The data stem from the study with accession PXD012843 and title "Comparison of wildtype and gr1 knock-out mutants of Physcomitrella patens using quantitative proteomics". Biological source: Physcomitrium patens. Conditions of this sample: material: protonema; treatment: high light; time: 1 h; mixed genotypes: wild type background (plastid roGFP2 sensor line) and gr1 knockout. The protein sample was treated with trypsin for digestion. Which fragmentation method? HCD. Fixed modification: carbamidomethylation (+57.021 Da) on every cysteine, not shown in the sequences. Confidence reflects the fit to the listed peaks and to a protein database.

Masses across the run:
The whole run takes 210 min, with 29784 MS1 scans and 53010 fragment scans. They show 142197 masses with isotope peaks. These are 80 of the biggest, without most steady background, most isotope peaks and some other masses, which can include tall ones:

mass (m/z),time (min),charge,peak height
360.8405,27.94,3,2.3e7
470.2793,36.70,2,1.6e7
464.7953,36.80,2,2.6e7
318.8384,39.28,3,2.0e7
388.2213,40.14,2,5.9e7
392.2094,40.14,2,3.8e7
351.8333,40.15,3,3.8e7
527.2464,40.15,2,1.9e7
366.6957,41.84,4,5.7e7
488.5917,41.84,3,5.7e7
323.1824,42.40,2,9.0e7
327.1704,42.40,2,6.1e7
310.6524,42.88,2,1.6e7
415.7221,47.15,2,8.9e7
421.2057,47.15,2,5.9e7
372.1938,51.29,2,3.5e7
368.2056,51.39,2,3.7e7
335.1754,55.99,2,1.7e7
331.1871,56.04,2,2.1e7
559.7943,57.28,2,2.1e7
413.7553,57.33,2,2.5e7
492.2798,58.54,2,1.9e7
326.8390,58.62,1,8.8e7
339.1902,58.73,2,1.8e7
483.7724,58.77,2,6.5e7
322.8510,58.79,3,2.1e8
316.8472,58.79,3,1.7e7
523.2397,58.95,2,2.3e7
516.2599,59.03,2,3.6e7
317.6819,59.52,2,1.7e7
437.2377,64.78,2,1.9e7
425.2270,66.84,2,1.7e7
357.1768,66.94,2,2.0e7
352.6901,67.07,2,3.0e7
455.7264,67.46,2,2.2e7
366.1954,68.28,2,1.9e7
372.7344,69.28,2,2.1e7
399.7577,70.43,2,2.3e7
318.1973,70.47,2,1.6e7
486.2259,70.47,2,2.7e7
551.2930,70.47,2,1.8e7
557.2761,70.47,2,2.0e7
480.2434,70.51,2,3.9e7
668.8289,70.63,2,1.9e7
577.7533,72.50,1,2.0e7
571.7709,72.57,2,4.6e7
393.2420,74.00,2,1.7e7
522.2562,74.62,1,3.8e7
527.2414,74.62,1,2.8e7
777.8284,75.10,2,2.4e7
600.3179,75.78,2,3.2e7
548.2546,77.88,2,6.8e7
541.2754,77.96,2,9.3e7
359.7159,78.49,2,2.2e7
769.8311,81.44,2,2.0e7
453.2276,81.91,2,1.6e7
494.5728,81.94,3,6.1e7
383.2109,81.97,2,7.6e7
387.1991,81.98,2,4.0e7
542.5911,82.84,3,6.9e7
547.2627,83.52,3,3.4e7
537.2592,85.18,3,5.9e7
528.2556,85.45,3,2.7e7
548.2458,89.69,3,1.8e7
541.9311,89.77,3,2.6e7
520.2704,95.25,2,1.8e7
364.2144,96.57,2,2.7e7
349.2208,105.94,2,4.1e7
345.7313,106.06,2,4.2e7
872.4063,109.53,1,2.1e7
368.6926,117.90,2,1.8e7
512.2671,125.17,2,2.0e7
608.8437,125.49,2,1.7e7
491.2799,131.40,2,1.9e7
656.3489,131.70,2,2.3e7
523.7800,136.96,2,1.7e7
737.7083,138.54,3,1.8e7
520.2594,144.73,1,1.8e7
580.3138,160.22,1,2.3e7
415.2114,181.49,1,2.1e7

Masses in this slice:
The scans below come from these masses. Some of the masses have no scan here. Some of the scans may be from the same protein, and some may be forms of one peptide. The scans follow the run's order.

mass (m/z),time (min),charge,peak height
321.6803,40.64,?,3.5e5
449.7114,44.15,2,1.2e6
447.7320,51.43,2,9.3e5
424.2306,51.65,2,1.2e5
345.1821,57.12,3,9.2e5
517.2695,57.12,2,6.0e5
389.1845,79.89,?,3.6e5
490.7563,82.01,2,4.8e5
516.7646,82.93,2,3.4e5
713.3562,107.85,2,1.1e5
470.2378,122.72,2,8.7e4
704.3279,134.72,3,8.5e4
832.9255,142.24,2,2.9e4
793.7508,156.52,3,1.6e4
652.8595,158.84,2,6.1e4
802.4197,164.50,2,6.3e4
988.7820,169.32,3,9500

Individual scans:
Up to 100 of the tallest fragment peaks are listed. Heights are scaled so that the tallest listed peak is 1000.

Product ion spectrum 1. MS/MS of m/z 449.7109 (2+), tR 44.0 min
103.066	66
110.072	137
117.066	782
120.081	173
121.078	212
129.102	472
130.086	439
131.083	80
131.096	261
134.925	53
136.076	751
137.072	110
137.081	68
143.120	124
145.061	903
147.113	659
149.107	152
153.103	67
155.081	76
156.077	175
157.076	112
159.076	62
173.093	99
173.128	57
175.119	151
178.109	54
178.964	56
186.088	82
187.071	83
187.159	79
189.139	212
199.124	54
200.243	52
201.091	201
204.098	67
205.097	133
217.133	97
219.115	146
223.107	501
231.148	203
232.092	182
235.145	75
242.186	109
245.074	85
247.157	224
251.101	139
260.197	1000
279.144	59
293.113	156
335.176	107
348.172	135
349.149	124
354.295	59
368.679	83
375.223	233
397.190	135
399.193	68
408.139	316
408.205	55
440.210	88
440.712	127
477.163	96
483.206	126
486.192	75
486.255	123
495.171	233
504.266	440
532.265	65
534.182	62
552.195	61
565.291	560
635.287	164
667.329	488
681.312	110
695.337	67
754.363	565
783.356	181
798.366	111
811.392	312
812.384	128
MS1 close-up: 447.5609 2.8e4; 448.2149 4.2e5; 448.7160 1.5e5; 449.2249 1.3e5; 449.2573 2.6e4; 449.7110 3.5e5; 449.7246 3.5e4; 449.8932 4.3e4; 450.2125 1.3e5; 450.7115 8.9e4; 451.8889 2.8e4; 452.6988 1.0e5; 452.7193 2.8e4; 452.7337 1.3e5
Peaks accounted for: y1 = 147.11 | y2 = 260.20 | y3 = 375.22 | y4 = 504.27 | y5 = 667.33 | y6 = 754.36 | b2 = 145.06 | b3 = 232.09 | y1-H2O = 129.10 | y1-NH3 = 130.09 | y2-H2O = 242.19 | y4-H2O = 486.26 | y6-H2O 2+ = 368.68 | y7-H2O 2+ = 397.19 | a2 = 117.07 | a3 = 204.10 | internal SY-CO = 223.11 | internal SY = 251.10 | internal YE = 293.11 | internal YED = 408.14 | internal SYED = 495.17 | Imm-Y = 136.08 | Imm-Y isotope = 137.08
Call: SGSYEDIK
ID confidence: 0.99
From: Glyceraldehyde-3-phosphate dehydrogenase (LOC112283220, A0A2K1KDS4)

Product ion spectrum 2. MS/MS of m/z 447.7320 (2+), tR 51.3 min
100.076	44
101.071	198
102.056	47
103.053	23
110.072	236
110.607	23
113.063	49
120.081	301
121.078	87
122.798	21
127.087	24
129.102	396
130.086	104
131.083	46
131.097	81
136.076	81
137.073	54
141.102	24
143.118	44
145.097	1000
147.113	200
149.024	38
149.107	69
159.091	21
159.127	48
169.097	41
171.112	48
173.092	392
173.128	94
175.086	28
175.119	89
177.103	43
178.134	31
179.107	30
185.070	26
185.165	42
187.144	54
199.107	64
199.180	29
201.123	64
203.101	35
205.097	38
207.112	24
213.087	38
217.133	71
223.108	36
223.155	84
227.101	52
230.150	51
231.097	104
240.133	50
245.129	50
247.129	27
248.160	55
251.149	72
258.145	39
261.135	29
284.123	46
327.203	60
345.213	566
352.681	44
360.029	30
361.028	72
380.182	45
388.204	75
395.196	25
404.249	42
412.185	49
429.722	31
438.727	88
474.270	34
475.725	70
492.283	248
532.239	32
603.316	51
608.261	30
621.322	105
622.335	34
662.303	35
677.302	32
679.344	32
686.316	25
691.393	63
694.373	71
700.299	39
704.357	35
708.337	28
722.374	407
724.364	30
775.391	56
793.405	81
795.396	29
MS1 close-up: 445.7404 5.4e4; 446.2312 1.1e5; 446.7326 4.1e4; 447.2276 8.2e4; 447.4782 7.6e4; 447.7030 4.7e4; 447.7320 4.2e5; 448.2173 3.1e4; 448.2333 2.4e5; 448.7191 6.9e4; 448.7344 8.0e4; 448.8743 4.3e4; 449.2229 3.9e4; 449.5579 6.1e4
Peaks accounted for: y1 = 147.11 | y2 = 248.16 | y3 = 345.21 | y4 = 492.28 | y5 = 621.32 | y6 = 722.37 | y7 = 793.41 | b2 = 173.09 | y1-H2O = 129.10 | y1-NH3 = 130.09 | y2-H2O = 230.15 | y3-H2O = 327.20 | y4-H2O = 474.27 | y5-H2O = 603.32 | y6-H2O = 704.36 | y6-H2O 2+ = 352.68 | y7-H2O = 775.39 | y7-H2O 2+ = 388.20 | b5-H2O = 532.24 | a2 = 145.10 | prec-H2O 2+ = 438.73 | internal PT-CO = 171.11 | internal PT = 199.11 | internal TE-CO = 203.10 | internal TE-H2O = 213.09 | internal FP-CO = 217.13 | internal TE = 231.10 | internal FP = 245.13 | Imm-E = 102.06 | Imm-F = 120.08
Call: TATEFPTK
ID confidence: 0.99
From: Glyceraldehyde-3-phosphate dehydrogenase (LOC112283220, A0A2K1KDS4)

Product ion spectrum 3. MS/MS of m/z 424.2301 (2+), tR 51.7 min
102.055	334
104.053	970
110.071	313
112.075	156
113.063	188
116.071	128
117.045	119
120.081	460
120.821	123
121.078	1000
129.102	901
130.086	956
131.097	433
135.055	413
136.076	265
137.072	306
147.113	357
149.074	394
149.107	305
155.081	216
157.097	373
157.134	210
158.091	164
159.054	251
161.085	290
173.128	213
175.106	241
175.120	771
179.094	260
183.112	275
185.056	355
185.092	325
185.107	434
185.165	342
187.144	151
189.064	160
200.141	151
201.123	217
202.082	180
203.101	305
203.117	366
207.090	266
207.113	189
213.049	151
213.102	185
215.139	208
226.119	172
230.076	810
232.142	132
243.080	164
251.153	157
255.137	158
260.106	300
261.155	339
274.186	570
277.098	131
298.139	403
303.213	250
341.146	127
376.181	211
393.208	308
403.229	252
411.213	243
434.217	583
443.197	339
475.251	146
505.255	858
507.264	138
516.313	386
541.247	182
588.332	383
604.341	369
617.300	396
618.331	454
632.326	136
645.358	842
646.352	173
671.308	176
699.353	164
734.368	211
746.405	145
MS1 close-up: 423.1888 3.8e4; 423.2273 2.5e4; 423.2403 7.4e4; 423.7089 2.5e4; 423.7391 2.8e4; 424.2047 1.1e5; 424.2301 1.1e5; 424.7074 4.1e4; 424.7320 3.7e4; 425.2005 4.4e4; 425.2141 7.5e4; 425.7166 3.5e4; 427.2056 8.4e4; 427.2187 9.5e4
Peaks accounted for: y1 = 175.12 | y2 = 274.19 | y3 = 403.23 | y4 = 516.31 | y5 = 645.36 | y6 = 746.41 | b2 = 203.10 | y1-NH3 = 158.09 | b2-H2O = 185.09 | a2 = 175.11 | Imm-E = 102.06
Call: TTELEVR
ID confidence: 0.99
From: a variant or close relative of Carbamoyl phosphate synthase arginine-specific large chain, chloroplastic (LOC112275723, A0A2K1L282)

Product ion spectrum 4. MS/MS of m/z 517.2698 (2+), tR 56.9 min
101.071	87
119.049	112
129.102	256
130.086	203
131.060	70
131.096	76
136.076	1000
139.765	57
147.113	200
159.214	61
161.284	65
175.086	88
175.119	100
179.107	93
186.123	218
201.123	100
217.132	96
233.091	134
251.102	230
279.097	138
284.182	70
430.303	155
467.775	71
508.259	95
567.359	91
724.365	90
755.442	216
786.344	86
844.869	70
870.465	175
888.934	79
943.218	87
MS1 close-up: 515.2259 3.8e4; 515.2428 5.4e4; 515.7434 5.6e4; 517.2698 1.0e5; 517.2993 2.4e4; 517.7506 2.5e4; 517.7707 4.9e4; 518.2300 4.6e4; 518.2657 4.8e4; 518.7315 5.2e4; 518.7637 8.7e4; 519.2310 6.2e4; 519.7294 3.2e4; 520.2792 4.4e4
Peaks accounted for: y1 = 147.11 | y4 = 430.30 | y5 = 567.36 | y5 2+ = 284.18 | y7 = 755.44 | y8 = 870.47 | b2 = 279.10 | y1-H2O = 129.10 | y1-NH3 = 130.09 | a2 = 251.10 | prec-H2O 2+ = 508.26 | Imm-Y = 136.08
Call: YDSTHGLLK
ID confidence: 0.99
From: Glyceraldehyde-3-phosphate dehydrogenase (LOC112283220, A0A2K1KDS4)

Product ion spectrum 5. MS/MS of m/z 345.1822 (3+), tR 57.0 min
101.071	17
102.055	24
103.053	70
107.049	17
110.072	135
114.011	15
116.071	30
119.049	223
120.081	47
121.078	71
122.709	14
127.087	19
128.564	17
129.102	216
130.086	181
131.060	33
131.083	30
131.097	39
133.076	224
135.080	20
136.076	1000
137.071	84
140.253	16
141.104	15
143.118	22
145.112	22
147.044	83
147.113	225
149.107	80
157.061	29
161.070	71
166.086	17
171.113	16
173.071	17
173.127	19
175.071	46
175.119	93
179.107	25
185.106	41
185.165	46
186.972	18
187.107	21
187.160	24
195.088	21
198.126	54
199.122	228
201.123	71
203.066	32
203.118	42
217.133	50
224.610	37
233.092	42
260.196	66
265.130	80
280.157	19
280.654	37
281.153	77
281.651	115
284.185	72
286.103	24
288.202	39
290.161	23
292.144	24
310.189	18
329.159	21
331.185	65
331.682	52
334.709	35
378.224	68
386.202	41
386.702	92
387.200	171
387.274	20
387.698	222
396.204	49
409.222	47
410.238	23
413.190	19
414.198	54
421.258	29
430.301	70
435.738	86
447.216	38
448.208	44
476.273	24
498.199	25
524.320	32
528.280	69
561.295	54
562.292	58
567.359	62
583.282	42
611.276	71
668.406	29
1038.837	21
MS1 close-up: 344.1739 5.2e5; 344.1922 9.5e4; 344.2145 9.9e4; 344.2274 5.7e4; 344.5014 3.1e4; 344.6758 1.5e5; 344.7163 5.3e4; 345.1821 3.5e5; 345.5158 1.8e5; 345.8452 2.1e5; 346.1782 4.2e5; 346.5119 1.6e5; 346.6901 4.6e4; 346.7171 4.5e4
Same neutral mass as scan 4, at another charge and at about the same time. The peaks in common include scan 4's y1, y4, y5 and y5 2+.
Peaks accounted for: y1 = 147.11 | y2 = 260.20 | y4 = 430.30 | y5 = 567.36 | y5 2+ = 284.19 | y6 = 668.41 | y6 2+ = 334.71 | y7 2+ = 378.22 | y8 2+ = 435.74 | y1-H2O = 129.10 | y1-NH3 = 130.09 | internal THGL = 409.22 | internal HGLL = 421.26 | Imm-H = 110.07 | Imm-Y = 136.08
Call: YDSTHGLLK
ID confidence: 0.99
From: Glyceraldehyde-3-phosphate dehydrogenase (LOC112283220, A0A2K1KDS4)

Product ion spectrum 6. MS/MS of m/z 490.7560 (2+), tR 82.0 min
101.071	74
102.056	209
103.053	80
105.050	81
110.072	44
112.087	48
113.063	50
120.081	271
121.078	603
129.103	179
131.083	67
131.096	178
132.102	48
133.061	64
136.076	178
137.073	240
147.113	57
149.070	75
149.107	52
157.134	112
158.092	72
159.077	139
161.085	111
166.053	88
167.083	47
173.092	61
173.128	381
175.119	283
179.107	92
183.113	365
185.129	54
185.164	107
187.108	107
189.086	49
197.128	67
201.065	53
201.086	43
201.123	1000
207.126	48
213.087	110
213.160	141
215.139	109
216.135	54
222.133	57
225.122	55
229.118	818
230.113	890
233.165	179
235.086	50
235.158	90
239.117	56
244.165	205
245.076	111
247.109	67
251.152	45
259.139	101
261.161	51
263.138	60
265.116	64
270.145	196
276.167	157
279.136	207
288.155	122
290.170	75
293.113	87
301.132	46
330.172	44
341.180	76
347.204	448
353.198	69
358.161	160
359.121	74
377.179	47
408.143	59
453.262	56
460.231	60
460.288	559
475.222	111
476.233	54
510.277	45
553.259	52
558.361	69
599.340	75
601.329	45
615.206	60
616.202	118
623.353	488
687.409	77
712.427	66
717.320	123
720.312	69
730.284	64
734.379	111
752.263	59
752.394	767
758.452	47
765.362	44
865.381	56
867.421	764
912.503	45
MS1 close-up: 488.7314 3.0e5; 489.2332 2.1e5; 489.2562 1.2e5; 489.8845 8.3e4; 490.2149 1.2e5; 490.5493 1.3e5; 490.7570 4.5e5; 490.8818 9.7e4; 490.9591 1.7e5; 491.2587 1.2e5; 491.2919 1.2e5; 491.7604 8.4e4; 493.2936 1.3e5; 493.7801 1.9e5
Peaks accounted for: y1 = 175.12 | y2 = 276.17 | y3 = 347.20 | y4 = 460.29 | y5 = 623.35 | y6 = 752.39 | y7 = 867.42 | b2 = 229.12 | b3 = 358.16 | y1-NH3 = 158.09 | y2-NH3 = 259.14 | y4-NH3 2+ = 222.13 | y6-H2O = 734.38 | a2 = 201.12 | internal DEY = 408.14 | Imm-E = 102.06 | Imm-R-NH3 = 112.09 | Imm-Y = 136.08
Call: LDEYLATR
ID confidence: 0.99
From: Translation elongation factor EF1B beta/delta subunit guanine nucleotide exchange domain-containing protein (LOC112287604, A9T0G3)

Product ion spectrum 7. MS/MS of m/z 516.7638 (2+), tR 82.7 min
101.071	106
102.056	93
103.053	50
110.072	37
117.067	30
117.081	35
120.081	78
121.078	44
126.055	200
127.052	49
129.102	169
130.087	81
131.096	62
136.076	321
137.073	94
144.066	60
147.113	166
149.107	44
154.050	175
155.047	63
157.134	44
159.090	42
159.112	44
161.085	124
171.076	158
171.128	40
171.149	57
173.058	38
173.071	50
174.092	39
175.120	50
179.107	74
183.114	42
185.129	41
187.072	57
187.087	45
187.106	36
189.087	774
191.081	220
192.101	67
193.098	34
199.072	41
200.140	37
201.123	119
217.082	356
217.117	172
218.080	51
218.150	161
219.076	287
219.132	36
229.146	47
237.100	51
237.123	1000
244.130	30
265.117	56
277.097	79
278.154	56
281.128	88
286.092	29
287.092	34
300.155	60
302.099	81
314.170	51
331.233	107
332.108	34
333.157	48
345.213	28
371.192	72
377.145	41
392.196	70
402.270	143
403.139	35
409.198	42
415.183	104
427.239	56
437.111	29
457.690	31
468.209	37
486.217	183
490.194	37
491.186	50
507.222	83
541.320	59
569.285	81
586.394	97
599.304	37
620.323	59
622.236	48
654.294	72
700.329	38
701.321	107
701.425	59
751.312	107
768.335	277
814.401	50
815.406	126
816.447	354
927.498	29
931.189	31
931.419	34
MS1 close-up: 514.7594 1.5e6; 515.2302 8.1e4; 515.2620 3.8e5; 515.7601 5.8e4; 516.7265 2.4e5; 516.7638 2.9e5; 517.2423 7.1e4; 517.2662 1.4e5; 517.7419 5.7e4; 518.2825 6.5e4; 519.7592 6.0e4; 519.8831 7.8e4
Peaks accounted for: y1 = 147.11 | y2 = 218.15 | y3 = 331.23 | y4 = 402.27 | y6 = 586.39 | y7 = 701.43 | y8 = 816.45 | b2 = 217.08 | b3 = 332.11 | y1-H2O = 129.10 | y1-NH3 = 130.09 | y2-H2O = 200.14 | y2-NH3 = 201.12 | b2-H2O = 199.07 | a2 = 189.09 | internal DAL = 300.16 | internal DDA = 302.10 | internal DALA = 371.19 | internal DDAL = 415.18 | Imm-E = 102.06
Call: SEDDALAIAK
ID confidence: 0.99
From: Carbamoyl phosphate synthase arginine-specific large chain, chloroplastic (LOC112275723, A0A2K1L282)

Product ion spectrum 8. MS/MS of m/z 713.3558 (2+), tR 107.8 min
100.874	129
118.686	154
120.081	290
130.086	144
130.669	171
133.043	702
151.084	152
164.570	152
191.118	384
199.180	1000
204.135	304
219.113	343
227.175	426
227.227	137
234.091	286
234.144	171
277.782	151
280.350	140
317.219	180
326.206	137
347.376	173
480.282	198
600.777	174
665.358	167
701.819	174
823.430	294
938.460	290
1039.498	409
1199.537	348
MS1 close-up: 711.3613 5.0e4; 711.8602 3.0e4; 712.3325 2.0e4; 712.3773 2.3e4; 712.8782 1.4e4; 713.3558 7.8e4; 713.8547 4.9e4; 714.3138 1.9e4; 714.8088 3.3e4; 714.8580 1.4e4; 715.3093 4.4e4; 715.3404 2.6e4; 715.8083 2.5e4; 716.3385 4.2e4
Peaks accounted for: y2 = 204.14 | y3 = 317.22 | y4 = 480.28 | y6 = 665.36 | y8 = 823.43 | y9 = 938.46 | y10 = 1039.50 | y11 = 1199.54 | b2 = 227.18 | y1-NH3 = 130.09 | a2 = 199.18 | Imm-C(cam) = 133.04
Call: ILCTDGTANYLGK
ID confidence: 0.99
From: Carbamoyl phosphate synthase arginine-specific large chain, chloroplastic (LOC112275723, A0A2K1L282)

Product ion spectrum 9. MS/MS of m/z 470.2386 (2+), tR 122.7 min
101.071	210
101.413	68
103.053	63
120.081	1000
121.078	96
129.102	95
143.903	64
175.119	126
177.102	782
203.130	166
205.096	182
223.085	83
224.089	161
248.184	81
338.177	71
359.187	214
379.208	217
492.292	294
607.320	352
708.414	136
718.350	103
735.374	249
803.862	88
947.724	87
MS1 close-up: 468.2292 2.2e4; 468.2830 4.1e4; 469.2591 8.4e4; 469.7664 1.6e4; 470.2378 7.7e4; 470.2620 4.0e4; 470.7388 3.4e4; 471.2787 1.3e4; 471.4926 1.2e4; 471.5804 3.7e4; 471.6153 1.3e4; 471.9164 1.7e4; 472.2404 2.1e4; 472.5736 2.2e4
Peaks accounted for: y1 = 175.12 | y3 = 379.21 | y4 = 492.29 | y5 = 607.32 | y6 = 735.37 | b2 = 205.10 | y6-NH3 = 718.35 | y6-H2O 2+ = 359.19 | a2 = 177.10 | Imm-Q = 101.07 | Imm-F = 120.08
Call: GFQDLGFR
ID confidence: 0.99
From: a variant or close relative of Carbamoyl phosphate synthase arginine-specific large chain, chloroplastic (LOC112275723, A0A2K1L282)

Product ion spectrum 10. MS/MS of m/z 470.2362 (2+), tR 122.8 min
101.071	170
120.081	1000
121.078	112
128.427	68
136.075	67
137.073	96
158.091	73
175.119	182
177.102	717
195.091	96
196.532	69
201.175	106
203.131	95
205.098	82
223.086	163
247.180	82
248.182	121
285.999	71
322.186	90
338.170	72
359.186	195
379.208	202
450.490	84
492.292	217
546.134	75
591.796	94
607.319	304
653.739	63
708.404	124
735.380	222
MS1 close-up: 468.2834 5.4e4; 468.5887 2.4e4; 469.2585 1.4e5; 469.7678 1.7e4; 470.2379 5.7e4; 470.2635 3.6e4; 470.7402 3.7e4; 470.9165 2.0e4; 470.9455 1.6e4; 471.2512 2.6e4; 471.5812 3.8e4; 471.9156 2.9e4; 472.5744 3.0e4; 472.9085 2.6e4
Same precursor as scan 9 and at about the same time. Recurring here: that scan's b2, y1, y3, y4, y5 and y6.
Peaks accounted for: y1 = 175.12 | y2 = 322.19 | y3 = 379.21 | y4 = 492.29 | y5 = 607.32 | y6 = 735.38 | b2 = 205.10 | y1-NH3 = 158.09 | y6-H2O 2+ = 359.19 | a2 = 177.10 | Imm-Q = 101.07 | Imm-F = 120.08
Call: GFQDLGFR
ID confidence: 0.99
From: a variant or close relative of Carbamoyl phosphate synthase arginine-specific large chain, chloroplastic (LOC112275723, A0A2K1L282)

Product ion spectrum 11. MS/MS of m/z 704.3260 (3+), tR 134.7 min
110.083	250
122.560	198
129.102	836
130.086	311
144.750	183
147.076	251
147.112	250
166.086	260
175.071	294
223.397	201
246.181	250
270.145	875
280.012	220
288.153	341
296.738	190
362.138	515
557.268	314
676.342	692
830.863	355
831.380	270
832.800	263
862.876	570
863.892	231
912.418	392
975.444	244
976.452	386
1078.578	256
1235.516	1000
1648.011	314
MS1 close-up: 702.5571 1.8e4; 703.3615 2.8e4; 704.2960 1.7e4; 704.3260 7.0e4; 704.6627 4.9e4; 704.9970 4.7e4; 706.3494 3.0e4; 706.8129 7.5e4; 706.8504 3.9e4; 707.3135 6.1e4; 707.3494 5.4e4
Peaks accounted for: y1 = 147.11 | y2 = 246.18 | y10 = 1235.52 | y14 2+ = 862.88 | y15 2+ = 912.42 | b2 = 175.07 | b3 = 288.15 | y1-H2O = 129.10 | y1-NH3 = 130.09 | b3-H2O = 270.15 | a2 = 147.08 | internal VM[+15.9949]D = 362.14
Call: SSIVM[+15.9949]DVKPWDDETDMVK
ID confidence: 0.90
From: Translation elongation factor EF1B beta/delta subunit guanine nucleotide exchange domain-containing protein (LOC112287604, A9T0G3)

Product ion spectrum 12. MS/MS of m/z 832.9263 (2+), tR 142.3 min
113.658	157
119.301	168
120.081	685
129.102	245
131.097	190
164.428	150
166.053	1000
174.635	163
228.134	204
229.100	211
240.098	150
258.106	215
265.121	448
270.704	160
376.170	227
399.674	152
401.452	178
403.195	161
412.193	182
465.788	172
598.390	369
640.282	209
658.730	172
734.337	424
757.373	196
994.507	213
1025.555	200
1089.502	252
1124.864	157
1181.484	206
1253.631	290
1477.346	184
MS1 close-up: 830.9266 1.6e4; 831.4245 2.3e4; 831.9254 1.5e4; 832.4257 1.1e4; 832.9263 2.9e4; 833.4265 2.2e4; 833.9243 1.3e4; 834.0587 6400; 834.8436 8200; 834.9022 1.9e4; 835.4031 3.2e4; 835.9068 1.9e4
Peaks accounted for: y1 = 166.05 | y2 = 265.12 | y3 = 412.19 | y5 = 640.28 | b6 = 598.39 | b11 = 1025.56 | internal PM = 229.10 | internal PMF = 376.17 | Imm-F = 120.08
Call: KVVISAPSGDAPMFVM[+15.9949]
ID confidence: 0.90
From: Glyceraldehyde-3-phosphate dehydrogenase (LOC112283220, A0A2K1KDS4)

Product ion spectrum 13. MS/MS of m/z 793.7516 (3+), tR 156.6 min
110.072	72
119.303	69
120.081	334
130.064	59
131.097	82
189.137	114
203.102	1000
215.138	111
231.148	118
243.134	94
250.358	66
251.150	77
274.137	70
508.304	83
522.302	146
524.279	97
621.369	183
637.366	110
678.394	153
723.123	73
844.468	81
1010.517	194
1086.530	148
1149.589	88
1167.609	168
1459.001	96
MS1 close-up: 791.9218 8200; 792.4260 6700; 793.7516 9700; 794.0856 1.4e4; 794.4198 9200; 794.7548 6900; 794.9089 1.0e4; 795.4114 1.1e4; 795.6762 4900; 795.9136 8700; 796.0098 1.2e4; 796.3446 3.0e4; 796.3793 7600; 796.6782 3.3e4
Peaks accounted for: y2 = 203.10 | y3 = 274.14 | b2 = 251.15 | b5 = 522.30 | b6 = 621.37 | b7 = 678.39 | b12 = 1167.61 | b9-H2O = 844.47 | b12-H2O = 1149.59 | internal PGAGIQ = 524.28 | Imm-H = 110.07 | Imm-F = 120.08
Call: HISALVGPSFSAPGAGIQISSGAAPS
ID confidence: 0.90
From: Translation elongation factor EF1B beta/delta subunit guanine nucleotide exchange domain-containing protein (LOC112287604, A9T0G3)

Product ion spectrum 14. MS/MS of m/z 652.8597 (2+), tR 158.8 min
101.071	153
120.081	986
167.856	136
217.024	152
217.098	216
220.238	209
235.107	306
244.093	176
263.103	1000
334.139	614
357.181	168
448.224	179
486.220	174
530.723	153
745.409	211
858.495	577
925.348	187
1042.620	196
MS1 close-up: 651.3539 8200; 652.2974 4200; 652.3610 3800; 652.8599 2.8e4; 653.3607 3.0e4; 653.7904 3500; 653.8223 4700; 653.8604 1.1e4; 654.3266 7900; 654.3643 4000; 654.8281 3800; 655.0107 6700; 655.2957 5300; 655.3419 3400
Peaks accounted for: y6 = 745.41 | y7 = 858.50 | y9 = 1042.62 | b2 = 263.10 | b3 = 334.14 | a2 = 235.11 | internal NE = 244.09 | internal NELE = 486.22 | Imm-F = 120.08
Call: FDAILNELEIK
ID confidence: 0.90
From: Carbamoyl phosphate synthase arginine-specific large chain, chloroplastic (LOC112275723, A0A2K1L282)

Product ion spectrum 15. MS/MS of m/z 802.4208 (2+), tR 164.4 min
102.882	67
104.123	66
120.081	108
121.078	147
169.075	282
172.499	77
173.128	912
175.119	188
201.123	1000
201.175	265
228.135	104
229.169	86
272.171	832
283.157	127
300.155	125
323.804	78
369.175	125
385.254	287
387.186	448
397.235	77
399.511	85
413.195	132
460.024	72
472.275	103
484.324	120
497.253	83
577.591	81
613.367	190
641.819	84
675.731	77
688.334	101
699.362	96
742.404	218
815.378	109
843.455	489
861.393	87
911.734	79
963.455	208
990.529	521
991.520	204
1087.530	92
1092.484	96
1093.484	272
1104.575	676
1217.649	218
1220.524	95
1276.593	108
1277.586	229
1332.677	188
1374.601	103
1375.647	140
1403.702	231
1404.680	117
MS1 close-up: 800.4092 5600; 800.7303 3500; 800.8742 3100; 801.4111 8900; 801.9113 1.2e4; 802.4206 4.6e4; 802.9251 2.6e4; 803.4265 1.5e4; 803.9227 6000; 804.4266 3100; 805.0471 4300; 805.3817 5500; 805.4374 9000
Peaks accounted for: y1 = 175.12 | y2 = 272.17 | y3 = 385.25 | y4 = 484.32 | y5 = 613.37 | y6 = 742.40 | y7 = 843.46 | y8 = 990.53 | y9 = 1104.58 | y10 = 1217.65 | y12 = 1403.70 | b2 = 201.12 | b4 = 387.19 | b12 = 1332.68 | y9-NH3 = 1087.53 | b4-H2O = 369.18 | a2 = 173.13 | internal LN = 228.14 | internal LAD = 300.16 | Imm-F = 120.08
Call: SLADLNFTEEVIPR
ID confidence: 0.99
From: Carbamoyl phosphate synthase arginine-specific large chain, chloroplastic (LOC112275723, A0A2K1L282)

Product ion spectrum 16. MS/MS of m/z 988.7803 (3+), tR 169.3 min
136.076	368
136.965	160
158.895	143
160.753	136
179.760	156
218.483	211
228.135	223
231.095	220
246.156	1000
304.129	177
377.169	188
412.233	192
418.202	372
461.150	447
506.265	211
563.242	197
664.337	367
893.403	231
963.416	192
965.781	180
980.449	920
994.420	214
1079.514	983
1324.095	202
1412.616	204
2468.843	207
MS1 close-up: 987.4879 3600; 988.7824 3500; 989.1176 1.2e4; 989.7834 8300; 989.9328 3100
Peaks accounted for: y2 = 246.16 | y4 = 418.20 | y6 = 664.34 | y8 = 893.40 | y9 = 980.45 | y10 = 1079.51 | y9-NH3 = 963.42 | internal TE = 231.10 | internal TEDD = 461.15 | Imm-Y = 136.08
Call: AASEGPM[+15.9949]YGILGYTEDDVVSNDFVGDAR
ID confidence: 0.60
Competing matches: something unlisted (prob. 0.40)
From: a variant or close relative of Glyceraldehyde-3-phosphate dehydrogenase (LOC112283220, A0A2K1KDS4), if the peptide is right

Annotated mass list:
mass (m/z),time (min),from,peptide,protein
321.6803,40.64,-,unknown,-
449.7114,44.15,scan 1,SGSYEDIK,Glyceraldehyde-3-phosphate dehydrogenase (A0A2K1KDS4)
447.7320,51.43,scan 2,TATEFPTK,Glyceraldehyde-3-phosphate dehydrogenase (A0A2K1KDS4)
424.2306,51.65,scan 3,TTELEVR,"a variant or close relative of Carbamoyl phosphate synthase arginine-specific large chain, chloroplastic (A0A2K1L282)"
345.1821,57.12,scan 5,YDSTHGLLK,Glyceraldehyde-3-phosphate dehydrogenase (A0A2K1KDS4)
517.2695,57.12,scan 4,YDSTHGLLK,Glyceraldehyde-3-phosphate dehydrogenase (A0A2K1KDS4)
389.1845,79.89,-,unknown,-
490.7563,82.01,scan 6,LDEYLATR,Translation elongation factor EF1B beta/delta subunit guanine nucleotide exchange domain-containing protein (A9T0G3)
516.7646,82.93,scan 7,SEDDALAIAK,"Carbamoyl phosphate synthase arginine-specific large chain, chloroplastic (A0A2K1L282)"
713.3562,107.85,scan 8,ILCTDGTANYLGK,"Carbamoyl phosphate synthase arginine-specific large chain, chloroplastic (A0A2K1L282)"
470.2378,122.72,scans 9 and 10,GFQDLGFR,"a variant or close relative of Carbamoyl phosphate synthase arginine-specific large chain, chloroplastic (A0A2K1L282)"
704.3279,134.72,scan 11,SSIVM[+15.9949]DVKPWDDETDMVK,Translation elongation factor EF1B beta/delta subunit guanine nucleotide exchange domain-containing protein (A9T0G3)
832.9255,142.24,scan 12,KVVISAPSGDAPMFVM[+15.9949],Glyceraldehyde-3-phosphate dehydrogenase (A0A2K1KDS4)
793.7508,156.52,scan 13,HISALVGPSFSAPGAGIQISSGAAPS,Translation elongation factor EF1B beta/delta subunit guanine nucleotide exchange domain-containing protein (A9T0G3)
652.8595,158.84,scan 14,FDAILNELEIK,"Carbamoyl phosphate synthase arginine-specific large chain, chloroplastic (A0A2K1L282)"
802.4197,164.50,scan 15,SLADLNFTEEVIPR,"Carbamoyl phosphate synthase arginine-specific large chain, chloroplastic (A0A2K1L282)"
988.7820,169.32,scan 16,AASEGPM[+15.9949]YGILGYTEDDVVSNDFVGDAR (uncertain),"a variant or close relative of Glyceraldehyde-3-phosphate dehydrogenase (A0A2K1KDS4), if the peptide is right"

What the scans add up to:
- Scans 1, 2, 4, 5 and 12: 4 peptides of Glyceraldehyde-3-phosphate dehydrogenase (LOC112283220, A0A2K1KDS4). These scans cover residues 77-84, 139-147, 209-224 and 343-350 of its 430 residues. Scan 16 may belong here too.
- Scans 3, 7, 8, 9, 10, 14 and 15: 6 peptides of Carbamoyl phosphate synthase arginine-specific large chain, chloroplastic (LOC112275723, A0A2K1L282) or of its close relatives.
- Scans 6, 11 and 13: 3 peptides of Translation elongation factor EF1B beta/delta subunit guanine nucleotide exchange domain-containing protein (LOC112287604, A9T0G3). These scans cover residues 16-23, 58-83 and 148-165 of its 236 residues.